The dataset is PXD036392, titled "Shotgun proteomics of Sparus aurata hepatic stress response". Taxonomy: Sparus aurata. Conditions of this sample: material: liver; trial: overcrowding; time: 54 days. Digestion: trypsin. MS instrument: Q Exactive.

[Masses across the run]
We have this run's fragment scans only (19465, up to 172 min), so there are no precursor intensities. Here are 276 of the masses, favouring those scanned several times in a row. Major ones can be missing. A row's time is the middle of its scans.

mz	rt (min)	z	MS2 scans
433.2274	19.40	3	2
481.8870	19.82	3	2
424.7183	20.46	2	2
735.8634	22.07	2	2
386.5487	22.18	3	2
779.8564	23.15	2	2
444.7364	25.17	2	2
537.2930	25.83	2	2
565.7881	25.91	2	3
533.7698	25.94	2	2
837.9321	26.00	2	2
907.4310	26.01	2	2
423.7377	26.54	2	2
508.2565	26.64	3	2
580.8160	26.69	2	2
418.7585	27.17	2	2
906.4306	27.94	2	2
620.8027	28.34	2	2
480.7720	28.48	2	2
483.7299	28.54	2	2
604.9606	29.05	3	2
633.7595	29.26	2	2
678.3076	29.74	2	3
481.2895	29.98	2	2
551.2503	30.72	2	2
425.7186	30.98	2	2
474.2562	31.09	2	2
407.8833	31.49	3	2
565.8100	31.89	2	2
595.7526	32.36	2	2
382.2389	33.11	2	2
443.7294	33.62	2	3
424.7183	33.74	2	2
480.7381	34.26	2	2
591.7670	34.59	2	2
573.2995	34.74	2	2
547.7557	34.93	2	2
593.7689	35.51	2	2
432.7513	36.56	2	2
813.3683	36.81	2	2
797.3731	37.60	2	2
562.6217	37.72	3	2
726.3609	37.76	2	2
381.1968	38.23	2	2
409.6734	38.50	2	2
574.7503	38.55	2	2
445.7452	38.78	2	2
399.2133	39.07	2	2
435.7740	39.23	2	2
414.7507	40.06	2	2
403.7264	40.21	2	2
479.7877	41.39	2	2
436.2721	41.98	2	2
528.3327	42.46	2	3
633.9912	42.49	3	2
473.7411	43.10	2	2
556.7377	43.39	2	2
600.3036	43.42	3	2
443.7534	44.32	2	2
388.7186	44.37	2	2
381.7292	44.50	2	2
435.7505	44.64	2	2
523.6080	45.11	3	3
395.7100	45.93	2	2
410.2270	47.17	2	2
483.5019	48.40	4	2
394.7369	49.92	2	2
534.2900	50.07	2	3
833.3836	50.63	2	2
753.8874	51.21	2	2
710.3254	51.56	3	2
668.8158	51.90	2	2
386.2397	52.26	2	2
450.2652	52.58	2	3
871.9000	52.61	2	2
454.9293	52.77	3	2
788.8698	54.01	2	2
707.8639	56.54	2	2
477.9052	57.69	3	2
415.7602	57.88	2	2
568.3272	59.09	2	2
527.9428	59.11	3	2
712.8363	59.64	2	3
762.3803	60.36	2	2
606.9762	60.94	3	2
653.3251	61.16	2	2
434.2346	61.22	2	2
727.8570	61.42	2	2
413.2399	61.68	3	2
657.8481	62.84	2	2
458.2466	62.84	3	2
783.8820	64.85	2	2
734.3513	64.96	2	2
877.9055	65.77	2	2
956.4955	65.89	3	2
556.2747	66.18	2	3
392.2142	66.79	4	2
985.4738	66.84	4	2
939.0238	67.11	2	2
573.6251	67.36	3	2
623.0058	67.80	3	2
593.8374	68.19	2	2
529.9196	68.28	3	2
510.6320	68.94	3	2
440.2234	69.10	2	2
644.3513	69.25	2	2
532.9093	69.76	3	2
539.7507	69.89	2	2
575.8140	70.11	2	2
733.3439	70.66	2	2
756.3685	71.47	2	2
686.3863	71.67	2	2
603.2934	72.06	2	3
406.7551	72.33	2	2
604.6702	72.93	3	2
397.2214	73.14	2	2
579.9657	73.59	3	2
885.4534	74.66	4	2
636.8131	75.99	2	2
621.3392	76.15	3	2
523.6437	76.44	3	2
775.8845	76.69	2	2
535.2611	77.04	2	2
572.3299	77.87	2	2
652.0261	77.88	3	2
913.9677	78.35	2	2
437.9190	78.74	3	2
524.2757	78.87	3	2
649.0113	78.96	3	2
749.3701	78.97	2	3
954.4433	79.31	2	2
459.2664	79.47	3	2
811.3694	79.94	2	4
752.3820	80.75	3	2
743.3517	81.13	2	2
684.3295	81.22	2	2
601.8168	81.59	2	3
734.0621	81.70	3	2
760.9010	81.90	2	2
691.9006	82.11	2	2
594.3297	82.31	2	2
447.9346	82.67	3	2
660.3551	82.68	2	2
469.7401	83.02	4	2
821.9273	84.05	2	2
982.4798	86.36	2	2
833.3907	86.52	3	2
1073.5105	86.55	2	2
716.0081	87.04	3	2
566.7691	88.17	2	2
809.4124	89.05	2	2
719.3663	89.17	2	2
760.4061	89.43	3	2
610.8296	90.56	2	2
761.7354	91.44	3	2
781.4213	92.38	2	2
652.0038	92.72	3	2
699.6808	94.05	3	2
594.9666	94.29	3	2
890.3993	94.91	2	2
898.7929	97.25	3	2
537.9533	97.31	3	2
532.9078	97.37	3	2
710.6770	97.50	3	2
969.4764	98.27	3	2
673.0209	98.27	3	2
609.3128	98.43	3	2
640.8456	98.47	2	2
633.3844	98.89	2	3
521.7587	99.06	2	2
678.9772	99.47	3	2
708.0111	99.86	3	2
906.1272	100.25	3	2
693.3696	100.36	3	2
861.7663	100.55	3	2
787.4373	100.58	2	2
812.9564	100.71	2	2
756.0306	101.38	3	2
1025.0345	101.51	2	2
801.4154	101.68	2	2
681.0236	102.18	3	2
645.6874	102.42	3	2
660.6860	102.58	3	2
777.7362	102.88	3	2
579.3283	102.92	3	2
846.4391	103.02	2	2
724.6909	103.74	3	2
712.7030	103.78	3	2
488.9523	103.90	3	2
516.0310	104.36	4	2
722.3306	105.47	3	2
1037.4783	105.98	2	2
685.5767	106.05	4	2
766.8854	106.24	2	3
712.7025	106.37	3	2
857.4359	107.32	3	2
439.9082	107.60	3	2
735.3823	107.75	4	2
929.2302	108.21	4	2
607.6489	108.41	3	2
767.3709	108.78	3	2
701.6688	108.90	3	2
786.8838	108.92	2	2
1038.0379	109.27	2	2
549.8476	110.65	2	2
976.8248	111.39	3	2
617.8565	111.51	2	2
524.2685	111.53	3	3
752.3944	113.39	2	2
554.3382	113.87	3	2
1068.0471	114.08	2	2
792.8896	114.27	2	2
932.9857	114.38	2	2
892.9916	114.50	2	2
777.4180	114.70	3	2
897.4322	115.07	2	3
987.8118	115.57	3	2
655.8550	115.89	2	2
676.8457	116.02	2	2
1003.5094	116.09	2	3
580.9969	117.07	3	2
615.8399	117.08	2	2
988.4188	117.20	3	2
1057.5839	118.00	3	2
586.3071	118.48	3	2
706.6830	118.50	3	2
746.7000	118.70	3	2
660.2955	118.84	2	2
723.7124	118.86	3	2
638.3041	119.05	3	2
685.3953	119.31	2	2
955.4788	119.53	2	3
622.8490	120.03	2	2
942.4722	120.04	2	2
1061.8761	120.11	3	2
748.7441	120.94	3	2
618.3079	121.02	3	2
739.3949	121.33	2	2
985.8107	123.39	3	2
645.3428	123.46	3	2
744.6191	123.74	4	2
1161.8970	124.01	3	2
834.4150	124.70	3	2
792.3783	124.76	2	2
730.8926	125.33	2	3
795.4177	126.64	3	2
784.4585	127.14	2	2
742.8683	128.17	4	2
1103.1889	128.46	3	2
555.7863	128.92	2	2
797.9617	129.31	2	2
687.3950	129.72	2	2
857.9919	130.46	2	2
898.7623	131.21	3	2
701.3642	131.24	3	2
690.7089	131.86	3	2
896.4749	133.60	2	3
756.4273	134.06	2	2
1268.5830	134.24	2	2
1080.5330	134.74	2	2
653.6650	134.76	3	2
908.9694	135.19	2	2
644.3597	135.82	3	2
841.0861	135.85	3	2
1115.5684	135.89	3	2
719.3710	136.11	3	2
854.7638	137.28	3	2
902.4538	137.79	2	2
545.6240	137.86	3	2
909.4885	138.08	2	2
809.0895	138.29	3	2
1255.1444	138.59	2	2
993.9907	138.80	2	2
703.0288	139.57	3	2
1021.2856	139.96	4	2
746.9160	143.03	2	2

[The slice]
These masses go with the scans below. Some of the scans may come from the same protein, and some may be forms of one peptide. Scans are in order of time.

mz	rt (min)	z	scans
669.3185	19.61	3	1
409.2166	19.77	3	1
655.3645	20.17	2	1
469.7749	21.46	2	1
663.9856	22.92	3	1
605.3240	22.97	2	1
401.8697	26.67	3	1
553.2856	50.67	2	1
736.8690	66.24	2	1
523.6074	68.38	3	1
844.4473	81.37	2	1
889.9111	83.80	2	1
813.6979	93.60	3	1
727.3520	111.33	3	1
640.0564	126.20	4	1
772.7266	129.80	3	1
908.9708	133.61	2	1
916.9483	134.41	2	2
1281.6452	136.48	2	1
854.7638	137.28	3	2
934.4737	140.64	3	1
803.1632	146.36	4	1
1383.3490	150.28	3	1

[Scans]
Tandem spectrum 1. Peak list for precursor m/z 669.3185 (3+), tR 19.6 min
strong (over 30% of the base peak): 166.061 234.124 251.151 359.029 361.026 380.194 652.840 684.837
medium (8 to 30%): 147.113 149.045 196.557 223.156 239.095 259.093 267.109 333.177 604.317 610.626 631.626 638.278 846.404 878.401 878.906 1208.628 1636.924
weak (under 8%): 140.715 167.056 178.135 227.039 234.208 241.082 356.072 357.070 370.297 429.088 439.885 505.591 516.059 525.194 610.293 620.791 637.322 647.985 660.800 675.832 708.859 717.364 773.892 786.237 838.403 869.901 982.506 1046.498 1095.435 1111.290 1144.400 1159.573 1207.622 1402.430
Interpretation: LHEEEPPQNM(ox)RPGAAGEK
How sure: 0.90
Protein: Eukaryotic translation initiation factor 2A (EIF2A, A0A671TG11)
Marked peaks: [(147.113, "y1"), (333.177, "y3"), (1046.498, "y10"), (684.837, "y13(2+)"), (878.401, "y16(2+)"), (631.626, "y17(3+)"), (251.151, "b2"), (380.194, "b3"), (638.278, "b5"), (982.506, "y10-CH4SO"), (1207.622, "y12-CH4SO"), (652.840, "y13-CH4SO(2+)"), (675.832, "y13-H2O(2+)"), (846.404, "y16-CH4SO(2+)"), (223.156, "a2"), (647.985, "p-CH4SO(3+)"), (525.194, "internal HEEE"), (878.906, "y16(2+) 13C"), (1208.628, "y12-CH4SO 13C")]

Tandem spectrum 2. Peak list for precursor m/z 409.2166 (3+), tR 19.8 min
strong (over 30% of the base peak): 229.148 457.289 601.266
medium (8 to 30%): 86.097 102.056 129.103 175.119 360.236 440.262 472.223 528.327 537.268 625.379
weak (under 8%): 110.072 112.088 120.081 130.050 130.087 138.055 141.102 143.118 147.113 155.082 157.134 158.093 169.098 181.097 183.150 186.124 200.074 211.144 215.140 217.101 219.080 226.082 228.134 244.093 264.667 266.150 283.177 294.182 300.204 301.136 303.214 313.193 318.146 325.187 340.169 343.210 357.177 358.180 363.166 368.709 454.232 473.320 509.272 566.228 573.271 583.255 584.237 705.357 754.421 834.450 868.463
Interpretation: M(ox)PINEPAPGKR
How sure: 0.99
Protein: 4-hydroxyphenylpyruvate dioxygenase (hpda, A0A671TRB6)
Marked peaks: [(175.119, "y1"), (303.214, "y2"), (360.236, "y3"), (457.289, "y4"), (229.148, "y4(2+)"), (528.327, "y5"), (264.667, "y5(2+)"), (625.379, "y6"), (313.193, "y6(2+)"), (754.421, "y7"), (868.463, "y8"), (358.180, "b3"), (472.223, "b4"), (601.266, "b5"), (158.093, "y1-NH3"), (343.210, "y3-NH3"), (440.262, "y4-NH3"), (368.709, "y7-H2O(2+)"), (181.097, "b2-CH4SO"), (294.182, "b3-CH4SO"), (340.169, "b3-H2O"), (537.268, "b5-CH4SO"), (583.255, "b5-H2O"), (584.237, "b5-NH3"), (705.357, "b7-CH4SO"), (217.101, "a2"), (573.271, "a5"), (141.102, "internal PA-CO"), (155.082, "internal PG"), (169.098, "internal PA"), (183.150, "internal PI-CO"), (186.124, "internal GK"), (211.144, "internal PI"), (226.082, "internal NE-H2O"), (228.134, "internal IN"), (244.093, "internal NE"), (266.150, "internal PAP"), (283.177, "internal PGK"), (325.187, "internal PIN"), (357.177, "internal INE"), (454.232, "internal PINE"), (86.097, "L/I immonium"), (102.056, "E immonium"), (112.088, "R-NH3 immonium")]

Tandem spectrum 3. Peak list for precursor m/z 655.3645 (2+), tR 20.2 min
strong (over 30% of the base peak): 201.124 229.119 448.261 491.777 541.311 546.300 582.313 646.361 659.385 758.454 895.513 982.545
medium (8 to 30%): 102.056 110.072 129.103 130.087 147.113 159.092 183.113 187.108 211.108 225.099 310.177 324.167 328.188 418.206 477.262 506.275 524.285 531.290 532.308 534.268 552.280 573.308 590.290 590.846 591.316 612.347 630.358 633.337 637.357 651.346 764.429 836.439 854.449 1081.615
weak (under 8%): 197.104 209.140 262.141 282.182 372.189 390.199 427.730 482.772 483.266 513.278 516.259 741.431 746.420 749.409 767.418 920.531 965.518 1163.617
Interpretation: EVVSHVIRQDK
How sure: 0.99
Protein: 4-hydroxyphenylpyruvate dioxygenase (hpda, A0A671TRB6)
Marked peaks: [(147.113, "y1"), (262.141, "y2"), (390.199, "y3"), (546.300, "y4"), (659.385, "y5"), (758.454, "y6"), (895.513, "y7"), (448.261, "y7(2+)"), (982.545, "y8"), (491.777, "y8(2+)"), (1081.615, "y9"), (541.311, "y9(2+)"), (590.846, "y10(2+)"), (229.119, "b2"), (328.188, "b3"), (552.280, "b5"), (651.346, "b6"), (764.429, "b7"), (920.531, "b8"), (1163.617, "b10"), (582.313, "b10(2+)"), (129.103, "y1-H2O"), (130.087, "y1-NH3"), (372.189, "y3-H2O"), (741.431, "y6-NH3"), (965.518, "y8-NH3"), (482.772, "y8-H2O(2+)"), (483.266, "y8-NH3(2+)"), (532.308, "y9-H2O(2+)"), (211.108, "b2-H2O"), (310.177, "b3-H2O"), (534.268, "b5-H2O"), (633.337, "b6-H2O"), (746.420, "b7-H2O"), (573.308, "b10-H2O(2+)"), (102.056, "a1"), (201.124, "a2"), (524.285, "a5"), (646.361, "p-H2O(2+)"), (187.108, "internal VS"), (197.104, "internal SH-CO"), (225.099, "internal SH"), (324.167, "internal VSH"), (513.278, "internal IRQD"), (110.072, "H immonium")]

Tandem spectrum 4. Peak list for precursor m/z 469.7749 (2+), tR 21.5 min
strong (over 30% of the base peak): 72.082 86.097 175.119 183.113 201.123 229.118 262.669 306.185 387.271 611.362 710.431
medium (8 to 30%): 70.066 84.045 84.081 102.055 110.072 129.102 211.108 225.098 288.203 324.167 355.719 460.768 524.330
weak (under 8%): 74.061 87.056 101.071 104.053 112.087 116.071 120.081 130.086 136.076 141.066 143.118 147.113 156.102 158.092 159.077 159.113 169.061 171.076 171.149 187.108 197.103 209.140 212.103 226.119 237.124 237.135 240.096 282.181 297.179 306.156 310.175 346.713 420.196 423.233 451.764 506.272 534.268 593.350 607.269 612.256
Compared with scan 3, this peptide measures about 371.18 Da lighter. The peaks in common include scan 3's b2. Moved by the same mass, divided by the ion's charge: that scan's y4 to 175.119 (y1 here), y5 to 288.203 (y2 here), y6 to 387.271 (y3 here), y7 to 524.330 (y4 here), y7(2+) to 262.669 (y4(2+) here).
Interpretation: EVVSHVIR
How sure: 0.99
Protein: 4-hydroxyphenylpyruvate dioxygenase (hpda, A0A671TRB6)
Marked peaks: [(175.119, "y1"), (288.203, "y2"), (387.271, "y3"), (524.330, "y4"), (262.669, "y4(2+)"), (611.362, "y5"), (306.185, "y5(2+)"), (710.431, "y6"), (355.719, "y6(2+)"), (229.118, "b2"), (158.092, "y1-NH3"), (593.350, "y5-H2O"), (297.179, "y5-H2O(2+)"), (346.713, "y6-H2O(2+)"), (211.108, "b2-H2O"), (310.175, "b3-H2O"), (534.268, "b5-H2O"), (102.055, "a1"), (201.123, "a2"), (460.768, "p-H2O(2+)"), (159.113, "internal VS-CO"), (187.108, "internal VS"), (197.103, "internal SH-CO"), (209.140, "internal HV-CO"), (225.098, "internal SH"), (237.135, "internal HV"), (306.156, "internal VSH-H2O"), (324.167, "internal VSH"), (423.233, "internal VVSH"), (72.082, "V immonium"), (84.045, "E-H2O immonium"), (86.097, "L/I immonium"), (110.072, "H immonium"), (112.087, "R-NH3 immonium")]

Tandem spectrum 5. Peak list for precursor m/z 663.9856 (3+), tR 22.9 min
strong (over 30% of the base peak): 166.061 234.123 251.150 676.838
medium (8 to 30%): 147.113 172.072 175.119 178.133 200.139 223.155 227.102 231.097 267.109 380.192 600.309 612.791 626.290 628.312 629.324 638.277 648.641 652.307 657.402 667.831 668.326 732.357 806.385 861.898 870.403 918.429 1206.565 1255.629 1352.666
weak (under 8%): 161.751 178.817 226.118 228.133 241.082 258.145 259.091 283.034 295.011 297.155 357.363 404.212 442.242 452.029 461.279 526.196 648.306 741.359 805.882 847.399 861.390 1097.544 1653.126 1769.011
Relative to scan 1, the neutral mass is about 16.00 Da lighter. The peaks in common include scan 1's b2, b3, b5 and y1. Moved by the same mass, divided by the ion's charge: scan 1's y13(2+) to 676.838, y16(2+) to 870.403, y17(3+) to 626.290.
Interpretation: LHEEEPPQNMRPGAAGEK
How sure: 0.90
Protein: Eukaryotic translation initiation factor 2A (EIF2A, A0A671TG11)
Marked peaks: [(147.113, "y1"), (404.212, "y4"), (629.324, "y7"), (1255.629, "y12"), (628.312, "y12(2+)"), (1352.666, "y13"), (676.838, "y13(2+)"), (741.359, "y14(2+)"), (805.882, "y15(2+)"), (870.403, "y16(2+)"), (626.290, "y17(3+)"), (251.150, "b2"), (380.192, "b3"), (638.277, "b5"), (258.145, "y2-H2O"), (667.831, "y13-H2O(2+)"), (668.326, "y13-NH3(2+)"), (732.357, "y14-H2O(2+)"), (861.390, "y16-H2O(2+)"), (223.155, "a2"), (226.118, "internal PQ"), (227.102, "internal EP"), (231.097, "internal EE-CO"), (241.082, "internal EE-H2O"), (259.091, "internal EE"), (267.109, "internal HE"), (297.155, "internal PGAA"), (806.385, "y15(2+) 13C"), (861.898, "y16-H2O(2+) 13C")]

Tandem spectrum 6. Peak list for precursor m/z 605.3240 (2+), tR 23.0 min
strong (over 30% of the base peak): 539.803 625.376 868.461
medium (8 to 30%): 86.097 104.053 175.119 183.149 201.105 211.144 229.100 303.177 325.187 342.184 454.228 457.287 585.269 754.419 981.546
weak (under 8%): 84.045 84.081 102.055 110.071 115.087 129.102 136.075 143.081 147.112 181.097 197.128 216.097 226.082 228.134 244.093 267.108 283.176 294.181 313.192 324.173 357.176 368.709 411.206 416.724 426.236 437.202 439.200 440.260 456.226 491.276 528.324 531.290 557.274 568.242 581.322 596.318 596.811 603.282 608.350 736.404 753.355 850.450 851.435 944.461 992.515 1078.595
Relative to scan 2, this peptide measures about 15.99 Da lighter. Shared peaks include that scan's y1, y4, y5, y6, y6(2+), y7 and y8. Shifted by that mass: that scan's b3 to 342.184, b4 to 456.226, b5 to 585.269.
Interpretation: MPINEPAPGKR
How sure: 0.99
Protein: 4-hydroxyphenylpyruvate dioxygenase (hpda, A0A671TRB6)
Marked peaks: [(175.119, "y1"), (457.287, "y4"), (528.324, "y5"), (625.376, "y6"), (313.192, "y6(2+)"), (754.419, "y7"), (868.461, "y8"), (981.546, "y9"), (491.276, "y9(2+)"), (1078.595, "y10"), (539.803, "y10(2+)"), (229.100, "b2"), (342.184, "b3"), (456.226, "b4"), (585.269, "b5"), (753.355, "b7"), (440.260, "y4-NH3"), (608.350, "y6-NH3"), (736.404, "y7-H2O"), (368.709, "y7-H2O(2+)"), (850.450, "y8-H2O"), (851.435, "y8-NH3"), (531.290, "y10-NH3(2+)"), (324.173, "b3-H2O"), (439.200, "b4-NH3"), (568.242, "b5-NH3"), (201.105, "a2"), (557.274, "a5"), (596.318, "p-H2O(2+)"), (596.811, "p-NH3(2+)"), (183.149, "internal PI-CO"), (211.144, "internal PI"), (216.097, "internal NE-CO"), (226.082, "internal NE-H2O"), (228.134, "internal IN"), (244.093, "internal NE"), (283.176, "internal PGK"), (325.187, "internal PIN"), (357.176, "internal INE"), (454.228, "internal PINE"), (84.045, "E-H2O immonium"), (84.081, "K-NH3 immonium"), (86.097, "L/I immonium"), (102.055, "E immonium"), (104.053, "M immonium")]

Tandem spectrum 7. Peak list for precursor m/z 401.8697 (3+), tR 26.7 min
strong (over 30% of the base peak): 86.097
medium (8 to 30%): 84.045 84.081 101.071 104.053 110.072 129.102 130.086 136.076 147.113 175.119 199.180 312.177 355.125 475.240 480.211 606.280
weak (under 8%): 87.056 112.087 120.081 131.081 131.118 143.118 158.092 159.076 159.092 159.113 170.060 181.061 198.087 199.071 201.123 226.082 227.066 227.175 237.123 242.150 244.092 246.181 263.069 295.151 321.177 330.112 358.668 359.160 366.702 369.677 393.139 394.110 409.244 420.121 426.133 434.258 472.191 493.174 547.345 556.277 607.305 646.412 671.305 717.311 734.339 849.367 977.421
Interpretation: IIQDQMYHR
How sure: 0.99
Protein: Glycogen debranching enzyme (AGL, A0A671UB96)
Marked peaks: [(175.119, "y1"), (312.177, "y2"), (475.240, "y3"), (606.280, "y4"), (734.339, "y5"), (849.367, "y6"), (977.421, "y7"), (227.175, "b2"), (158.092, "y1-NH3"), (295.151, "y2-NH3"), (717.311, "y5-NH3"), (359.160, "y5-NH3(2+)"), (480.211, "y7-H2O(2+)"), (199.180, "a2"), (242.150, "internal IQ"), (244.092, "internal QD"), (84.045, "Q-NH3 immonium"), (86.097, "L/I immonium"), (101.071, "Q immonium"), (104.053, "M immonium"), (110.072, "H immonium"), (112.087, "R-NH3 immonium"), (136.076, "Y immonium")]

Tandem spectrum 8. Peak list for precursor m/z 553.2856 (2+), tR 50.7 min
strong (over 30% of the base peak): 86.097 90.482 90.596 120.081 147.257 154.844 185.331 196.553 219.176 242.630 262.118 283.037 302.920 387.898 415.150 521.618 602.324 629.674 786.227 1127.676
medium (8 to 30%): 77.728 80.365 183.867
Interpretation: FNEILAENR
How sure: 0.90
Protein: 5-demethoxyubiquinone hydroxylase, mitochondrial (COQ7, A0A2D1CH66)
Marked peaks: [(602.324, "y5"), (262.118, "b2"), (86.097, "L/I immonium"), (120.081, "F immonium")]

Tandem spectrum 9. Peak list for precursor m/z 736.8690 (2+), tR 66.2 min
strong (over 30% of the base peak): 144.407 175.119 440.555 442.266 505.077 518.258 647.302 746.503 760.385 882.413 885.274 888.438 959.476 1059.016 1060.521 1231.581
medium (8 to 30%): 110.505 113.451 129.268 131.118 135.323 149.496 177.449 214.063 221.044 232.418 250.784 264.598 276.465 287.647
Interpretation: LQGNTAGALEDLDR
How sure: 0.99
Protein: Tetratricopeptide repeat protein 36 (TTC36, A0A671XVP9)
Marked peaks: [(175.119, "y1"), (518.258, "y4"), (647.302, "y5"), (760.385, "y6"), (888.438, "y8"), (959.476, "y9"), (1060.521, "y10"), (1231.581, "y12")]

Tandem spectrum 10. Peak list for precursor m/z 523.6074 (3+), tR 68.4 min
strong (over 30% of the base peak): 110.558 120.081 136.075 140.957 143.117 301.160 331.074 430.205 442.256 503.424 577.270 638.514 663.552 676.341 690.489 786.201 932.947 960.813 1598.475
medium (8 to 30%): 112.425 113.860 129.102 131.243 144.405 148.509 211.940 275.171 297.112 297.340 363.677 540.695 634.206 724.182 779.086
Interpretation: GRSEFVQEITFQK
How sure: 0.90
Protein: Glycogen debranching enzyme (AGL, A0A671UB96)
Marked peaks: [(275.171, "y2"), (301.160, "b3"), (430.205, "b4"), (577.270, "b5"), (676.341, "b6"), (129.102, "y1-H2O"), (120.081, "F immonium")]

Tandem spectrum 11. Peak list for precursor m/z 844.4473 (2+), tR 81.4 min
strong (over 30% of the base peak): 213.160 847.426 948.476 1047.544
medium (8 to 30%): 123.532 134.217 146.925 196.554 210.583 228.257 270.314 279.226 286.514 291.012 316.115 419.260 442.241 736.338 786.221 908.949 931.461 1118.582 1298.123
Interpretation: LVLDEAVTGAETQSVR
How sure: 0.90
Protein: Anamorsin (CIAPIN1, A0A671WKT7)
Marked peaks: [(847.426, "y8"), (948.476, "y9"), (1047.544, "y10"), (1118.582, "y11"), (213.160, "b2"), (316.115, "internal DEA")]

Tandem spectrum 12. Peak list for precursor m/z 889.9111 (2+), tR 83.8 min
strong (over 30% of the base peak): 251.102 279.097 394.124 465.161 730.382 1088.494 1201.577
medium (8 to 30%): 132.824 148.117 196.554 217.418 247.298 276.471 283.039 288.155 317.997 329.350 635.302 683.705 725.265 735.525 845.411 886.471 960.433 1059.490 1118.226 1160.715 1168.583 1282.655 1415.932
Interpretation: DYDAILQDDPTNTAAR
How sure: 0.99
Protein: ER membrane protein complex subunit 2 (EMC2, A0A671WM45)
Marked peaks: [(730.382, "y7"), (845.411, "y8"), (960.433, "y9"), (1088.494, "y10"), (1201.577, "y11"), (279.097, "b2"), (394.124, "b3"), (465.161, "b4"), (251.102, "a2")]

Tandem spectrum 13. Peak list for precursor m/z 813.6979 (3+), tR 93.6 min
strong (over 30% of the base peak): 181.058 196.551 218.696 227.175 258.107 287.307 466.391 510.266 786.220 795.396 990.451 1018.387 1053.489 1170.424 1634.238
Interpretation: LLEQWEEDDDIEEGDLPEHK
How sure: 0.60
Protein: LRP chaperone MESD (MESD, A0A671TQ82), if the peptide is right
Marked peaks: [(510.266, "y4"), (795.396, "y7"), (1053.489, "y9"), (227.175, "b2")]

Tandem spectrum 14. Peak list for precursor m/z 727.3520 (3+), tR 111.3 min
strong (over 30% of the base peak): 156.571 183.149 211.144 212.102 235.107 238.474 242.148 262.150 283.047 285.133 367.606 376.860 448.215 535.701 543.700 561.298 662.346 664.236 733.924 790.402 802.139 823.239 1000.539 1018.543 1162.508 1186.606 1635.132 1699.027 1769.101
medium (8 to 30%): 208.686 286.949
Interpretation: ESGYNMIHFTPLQTLGESR
How sure: 0.90
Protein: Glycogen debranching enzyme (AGL, A0A671UB96)
Marked peaks: [(262.150, "y2"), (448.215, "y4"), (561.298, "y5"), (662.346, "y6"), (790.402, "y7"), (1000.539, "y9"), (664.236, "b6-H2O")]

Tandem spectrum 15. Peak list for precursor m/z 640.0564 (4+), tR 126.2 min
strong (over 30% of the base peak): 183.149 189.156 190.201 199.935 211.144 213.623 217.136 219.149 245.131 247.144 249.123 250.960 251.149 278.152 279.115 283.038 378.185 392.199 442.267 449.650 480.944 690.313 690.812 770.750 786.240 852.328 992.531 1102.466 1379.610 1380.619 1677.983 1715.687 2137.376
Interpretation: IMFVFESPLNPGNEEMGHHLMK
How sure: 0.60
Protein: 4-hydroxyphenylpyruvate dioxygenase (hpda, A0A671TRB6), if the peptide is right
Marked peaks: [(278.152, "y2"), (1379.610, "y12"), (690.313, "y12(2+)"), (245.131, "b2"), (392.199, "b3"), (217.136, "a2"), (378.185, "internal MFV"), (690.812, "y12(2+) 13C"), (1380.619, "y12 13C")]

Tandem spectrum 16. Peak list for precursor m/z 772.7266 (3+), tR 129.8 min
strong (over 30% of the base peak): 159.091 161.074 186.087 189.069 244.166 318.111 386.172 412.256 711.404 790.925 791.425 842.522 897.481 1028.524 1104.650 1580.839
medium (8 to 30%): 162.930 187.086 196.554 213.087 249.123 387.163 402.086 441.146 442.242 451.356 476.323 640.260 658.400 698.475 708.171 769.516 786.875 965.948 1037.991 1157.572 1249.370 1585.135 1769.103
Interpretation: GMEFLSAPDTYYVALRQNLK
How sure: 0.90
Protein: 4-hydroxyphenylpyruvate dioxygenase (hpda, A0A671TRB6)
Marked peaks: [(658.400, "y5"), (842.522, "y7"), (1104.650, "y9"), (1580.839, "y13"), (790.925, "y13(2+)"), (189.069, "b2"), (318.111, "b3"), (161.074, "a2"), (640.260, "internal PDTYY")]

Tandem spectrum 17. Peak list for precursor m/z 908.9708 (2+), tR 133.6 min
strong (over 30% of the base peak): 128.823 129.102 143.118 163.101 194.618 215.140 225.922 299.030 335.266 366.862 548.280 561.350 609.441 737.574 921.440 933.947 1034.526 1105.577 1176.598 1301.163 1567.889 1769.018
Interpretation: GLNWGIAAISNATWSGAK
How sure: 0.90
Protein: Sulfite oxidase, mitochondrial (SUOX, A0A671Y9Y1)
Marked peaks: [(548.280, "y5"), (921.440, "y9"), (1034.526, "y10"), (1176.598, "y12"), (129.102, "y1-H2O"), (143.118, "a2")]

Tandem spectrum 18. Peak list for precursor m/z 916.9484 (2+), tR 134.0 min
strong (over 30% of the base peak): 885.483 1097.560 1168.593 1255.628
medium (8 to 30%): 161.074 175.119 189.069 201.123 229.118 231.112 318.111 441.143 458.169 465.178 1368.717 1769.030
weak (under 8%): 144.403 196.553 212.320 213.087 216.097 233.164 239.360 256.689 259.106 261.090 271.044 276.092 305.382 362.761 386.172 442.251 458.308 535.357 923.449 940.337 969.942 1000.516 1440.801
Relative to scan 16, this peptide measures about 483.28 Da lighter. The peaks in common include scan 16's b2 and b3. Shifted by that mass: scan 16's y5 to 175.119 (y1 here), y13 to 1097.560 (y9 here).
Interpretation: GMEFLSAPDTYYVALR
How sure: 0.99
Protein: 4-hydroxyphenylpyruvate dioxygenase (hpda, A0A671TRB6)
Marked peaks: [(175.119, "y1"), (458.308, "y4"), (885.483, "y7"), (1000.516, "y8"), (1097.560, "y9"), (1168.593, "y10"), (1255.628, "y11"), (1368.717, "y12"), (189.069, "b2"), (318.111, "b3"), (465.178, "b4"), (161.074, "a2"), (201.123, "internal LS"), (213.087, "internal PD"), (261.090, "internal ME")]

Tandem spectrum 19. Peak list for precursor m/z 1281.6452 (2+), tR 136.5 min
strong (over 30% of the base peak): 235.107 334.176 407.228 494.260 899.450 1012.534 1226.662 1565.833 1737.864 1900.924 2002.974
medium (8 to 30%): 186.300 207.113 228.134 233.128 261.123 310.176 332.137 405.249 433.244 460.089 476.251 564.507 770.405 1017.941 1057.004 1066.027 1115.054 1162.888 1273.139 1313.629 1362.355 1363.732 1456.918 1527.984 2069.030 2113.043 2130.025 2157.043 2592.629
Interpretation: YAVVQTYGDTTHTLIEYLSPYK
How sure: 0.99
Protein: 4-hydroxyphenylpyruvate dioxygenase (hpda, A0A671TRB6)
Marked peaks: [(310.176, "y2"), (407.228, "y3"), (494.260, "y4"), (770.405, "y6"), (899.450, "y7"), (1012.534, "y8"), (1226.662, "y10"), (1363.732, "y11"), (1565.833, "y13"), (1737.864, "y15"), (1900.924, "y16"), (2130.025, "y18"), (1115.054, "y19(2+)"), (235.107, "b2"), (334.176, "b3"), (433.244, "b4"), (2069.030, "b18"), (476.251, "y4-H2O"), (1057.004, "y18-NH3(2+)"), (207.113, "a2"), (405.249, "a4"), (1273.139, "p-NH3(2+)"), (228.134, "internal VQ"), (233.128, "internal PY-CO"), (261.123, "internal PY")]

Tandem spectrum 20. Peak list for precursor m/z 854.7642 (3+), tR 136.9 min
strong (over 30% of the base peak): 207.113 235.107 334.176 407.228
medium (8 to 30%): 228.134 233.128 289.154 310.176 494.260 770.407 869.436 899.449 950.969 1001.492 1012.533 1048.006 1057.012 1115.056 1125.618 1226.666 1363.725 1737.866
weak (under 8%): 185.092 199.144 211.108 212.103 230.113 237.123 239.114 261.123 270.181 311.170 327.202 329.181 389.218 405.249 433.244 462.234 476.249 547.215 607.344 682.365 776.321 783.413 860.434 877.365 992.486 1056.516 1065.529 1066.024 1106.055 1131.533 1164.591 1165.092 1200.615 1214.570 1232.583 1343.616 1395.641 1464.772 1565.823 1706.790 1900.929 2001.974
The same neutral mass as scan 19, in a different charge state and at about the same time. Shared peaks include scan 19's y7, y8, y10, y11, y13, y15, y16 and y19(2+).
Interpretation: YAVVQTYGDTTHTLIEYLSPYK
How sure: 0.99
Protein: 4-hydroxyphenylpyruvate dioxygenase (hpda, A0A671TRB6)
Marked peaks: [(310.176, "y2"), (407.228, "y3"), (494.260, "y4"), (607.344, "y5"), (770.407, "y6"), (899.449, "y7"), (1012.533, "y8"), (1125.618, "y9"), (1226.666, "y10"), (1363.725, "y11"), (682.365, "y11(2+)"), (1464.772, "y12"), (1565.823, "y13"), (783.413, "y13(2+)"), (1737.866, "y15"), (869.436, "y15(2+)"), (1900.929, "y16"), (950.969, "y16(2+)"), (2001.974, "y17"), (1001.492, "y17(2+)"), (1065.529, "y18(2+)"), (1115.056, "y19(2+)"), (1164.591, "y20(2+)"), (235.107, "b2"), (334.176, "b3"), (433.244, "b4"), (389.218, "y3-H2O"), (476.249, "y4-H2O"), (860.434, "y15-H2O(2+)"), (992.486, "y17-H2O(2+)"), (1056.516, "y18-H2O(2+)"), (1057.012, "y18-NH3(2+)"), (1106.055, "y19-H2O(2+)"), (207.113, "a2"), (405.249, "a4"), (185.092, "internal SP"), (199.144, "internal VV"), (212.103, "internal QT-H2O"), (228.134, "internal VQ"), (230.113, "internal QT"), (233.128, "internal PY-CO"), (239.114, "internal TH"), (261.123, "internal PY"), (270.181, "internal AVV"), (311.170, "internal VQT-H2O"), (327.202, "internal VVQ"), (329.181, "internal VQT"), (1066.024, "y18(2+) 13C"), (1165.092, "y20(2+) 13C")]

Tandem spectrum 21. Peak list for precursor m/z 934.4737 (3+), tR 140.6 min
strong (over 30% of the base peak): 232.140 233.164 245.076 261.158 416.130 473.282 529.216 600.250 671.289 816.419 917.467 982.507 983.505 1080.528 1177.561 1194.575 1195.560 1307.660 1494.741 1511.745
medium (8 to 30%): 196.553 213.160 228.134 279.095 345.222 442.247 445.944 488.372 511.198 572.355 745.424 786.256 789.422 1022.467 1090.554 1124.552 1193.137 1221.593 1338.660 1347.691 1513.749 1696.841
Interpretation: IREGYGLTEASIGFLNYTDEVGAIGR
How sure: 0.99
Protein: long-chain-fatty-acid--CoA ligase (SLC27A3, A0A671VL78)
Marked peaks: [(232.140, "y2"), (345.222, "y3"), (473.282, "y5"), (572.355, "y6"), (816.419, "y8"), (917.467, "y9"), (1080.528, "y10"), (1194.575, "y11"), (1307.660, "y12"), (1511.745, "y14"), (789.422, "b7"), (1090.554, "b10"), (1347.691, "b13"), (1494.741, "b14"), (1177.561, "y11-NH3"), (228.134, "internal LN"), (233.164, "internal FL-CO"), (245.076, "internal DE"), (261.158, "internal FL")]

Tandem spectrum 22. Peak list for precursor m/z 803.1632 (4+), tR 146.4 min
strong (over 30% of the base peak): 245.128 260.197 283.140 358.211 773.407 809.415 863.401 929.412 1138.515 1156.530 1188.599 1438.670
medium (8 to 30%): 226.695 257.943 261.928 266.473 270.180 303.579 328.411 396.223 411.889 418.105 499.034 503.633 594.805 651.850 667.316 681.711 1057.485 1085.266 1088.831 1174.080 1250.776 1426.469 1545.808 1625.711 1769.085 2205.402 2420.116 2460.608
Interpretation: GLTDLTHAMDTPANIIPFLPGHFEVFDLK
How sure: 0.60
Protein: Asparagine synthetase [glutamine-hydrolyzing] (ASNS, A0A671WEI7), if the peptide is right
Marked peaks: [(260.197, "y2"), (1188.599, "y10"), (594.805, "y10(2+)"), (1545.808, "y13"), (773.407, "y13(2+)"), (809.415, "b8"), (1156.530, "b11"), (1438.670, "b14"), (1138.515, "b11-H2O"), (283.140, "internal PAN"), (358.211, "internal IPF"), (396.223, "internal PANI"), (667.316, "internal PGHFEV")]

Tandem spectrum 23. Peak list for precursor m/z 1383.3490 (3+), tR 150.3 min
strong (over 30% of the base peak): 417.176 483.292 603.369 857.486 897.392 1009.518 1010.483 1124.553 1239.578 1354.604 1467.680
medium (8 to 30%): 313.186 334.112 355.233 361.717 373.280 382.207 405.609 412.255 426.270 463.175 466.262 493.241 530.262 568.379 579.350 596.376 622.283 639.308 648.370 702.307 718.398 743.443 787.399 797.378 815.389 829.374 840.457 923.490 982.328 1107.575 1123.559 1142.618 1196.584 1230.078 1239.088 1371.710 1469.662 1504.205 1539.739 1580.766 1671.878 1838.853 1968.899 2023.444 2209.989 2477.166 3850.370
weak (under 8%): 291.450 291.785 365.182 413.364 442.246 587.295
Interpretation: AVLQAIFNPSTPFGDIPGLNQEEELIDDDSGFDTELLK
How sure: 0.90
Protein: Tetratricopeptide repeat protein 36 (TTC36, A0A671XVP9)
Marked peaks: [(373.280, "y3"), (603.369, "y5"), (718.398, "y6"), (1009.518, "y9"), (1124.553, "y10"), (1239.578, "y11"), (1354.604, "y12"), (1467.680, "y13"), (1580.766, "y14"), (1838.853, "y16"), (2209.989, "y19"), (2477.166, "y22"), (1239.088, "y22(2+)"), (412.255, "b4"), (483.292, "b5"), (596.376, "b6"), (743.443, "b7"), (857.486, "b8"), (1142.618, "b11"), (1671.878, "b16"), (1230.078, "y22-H2O(2+)"), (466.262, "b5-NH3"), (579.350, "b6-NH3"), (840.457, "b8-NH3"), (568.379, "a6"), (313.186, "internal LQA"), (382.207, "internal PGLN"), (417.176, "internal PFGD"), (426.270, "internal LQAI"), (530.262, "internal PSTPF"), (639.308, "internal PGLNQE")]

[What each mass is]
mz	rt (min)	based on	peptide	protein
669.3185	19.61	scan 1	LHEEEPPQNM(ox)RPGAAGEK	EIF2A
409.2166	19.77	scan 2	M(ox)PINEPAPGKR	hpda
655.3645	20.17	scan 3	EVVSHVIRQDK	hpda
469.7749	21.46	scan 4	EVVSHVIR	hpda
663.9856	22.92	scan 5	LHEEEPPQNMRPGAAGEK	EIF2A
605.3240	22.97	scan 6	MPINEPAPGKR	hpda
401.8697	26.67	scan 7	IIQDQMYHR	AGL
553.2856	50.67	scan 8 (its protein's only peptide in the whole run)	FNEILAENR	COQ7 (rests on one peptide)
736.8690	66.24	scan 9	LQGNTAGALEDLDR	TTC36
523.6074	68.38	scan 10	GRSEFVQEITFQK	AGL
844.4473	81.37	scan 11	LVLDEAVTGAETQSVR	CIAPIN1
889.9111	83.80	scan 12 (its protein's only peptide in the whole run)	DYDAILQDDPTNTAAR	EMC2 (rests on one peptide)
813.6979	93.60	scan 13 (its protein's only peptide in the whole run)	LLEQWEEDDDIEEGDLPEHK (uncertain)	MESD, if the peptide is right (rests on one peptide)
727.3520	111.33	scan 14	ESGYNMIHFTPLQTLGESR	AGL
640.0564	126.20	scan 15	IMFVFESPLNPGNEEMGHHLMK (uncertain)	hpda, if the peptide is right
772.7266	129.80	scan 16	GMEFLSAPDTYYVALRQNLK	hpda
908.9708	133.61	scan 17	GLNWGIAAISNATWSGAK	SUOX
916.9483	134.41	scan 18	GMEFLSAPDTYYVALR	hpda
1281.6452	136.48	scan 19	YAVVQTYGDTTHTLIEYLSPYK	hpda
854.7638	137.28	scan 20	YAVVQTYGDTTHTLIEYLSPYK	hpda
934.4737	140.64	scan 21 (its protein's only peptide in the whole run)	IREGYGLTEASIGFLNYTDEVGAIGR	SLC27A3 (rests on one peptide)
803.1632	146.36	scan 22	GLTDLTHAMDTPANIIPFLPGHFEVFDLK (uncertain)	ASNS, if the peptide is right
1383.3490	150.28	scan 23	AVLQAIFNPSTPFGDIPGLNQEEELIDDDSGFDTELLK	TTC36

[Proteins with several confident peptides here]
- Scans 2, 3, 4, 6, 16, 18, 19 and 20: 6 peptides of 4-hydroxyphenylpyruvate dioxygenase (hpda, A0A671TRB6). These scans cover residues 56-66, 133-154, 239-249 and 286-305 of its 395 residues. Scan 15 may belong here too.
- Scans 7, 10 and 14: 3 peptides of Glycogen debranching enzyme (AGL, A0A671UB96). These scans cover residues 152-170, 336-344 and 828-840 of its 1536 residues.
- Scans 9 and 23: 2 peptides of Tetratricopeptide repeat protein 36 (TTC36, A0A671XVP9). These scans cover residues 19-56 and 104-117 of its 198 residues.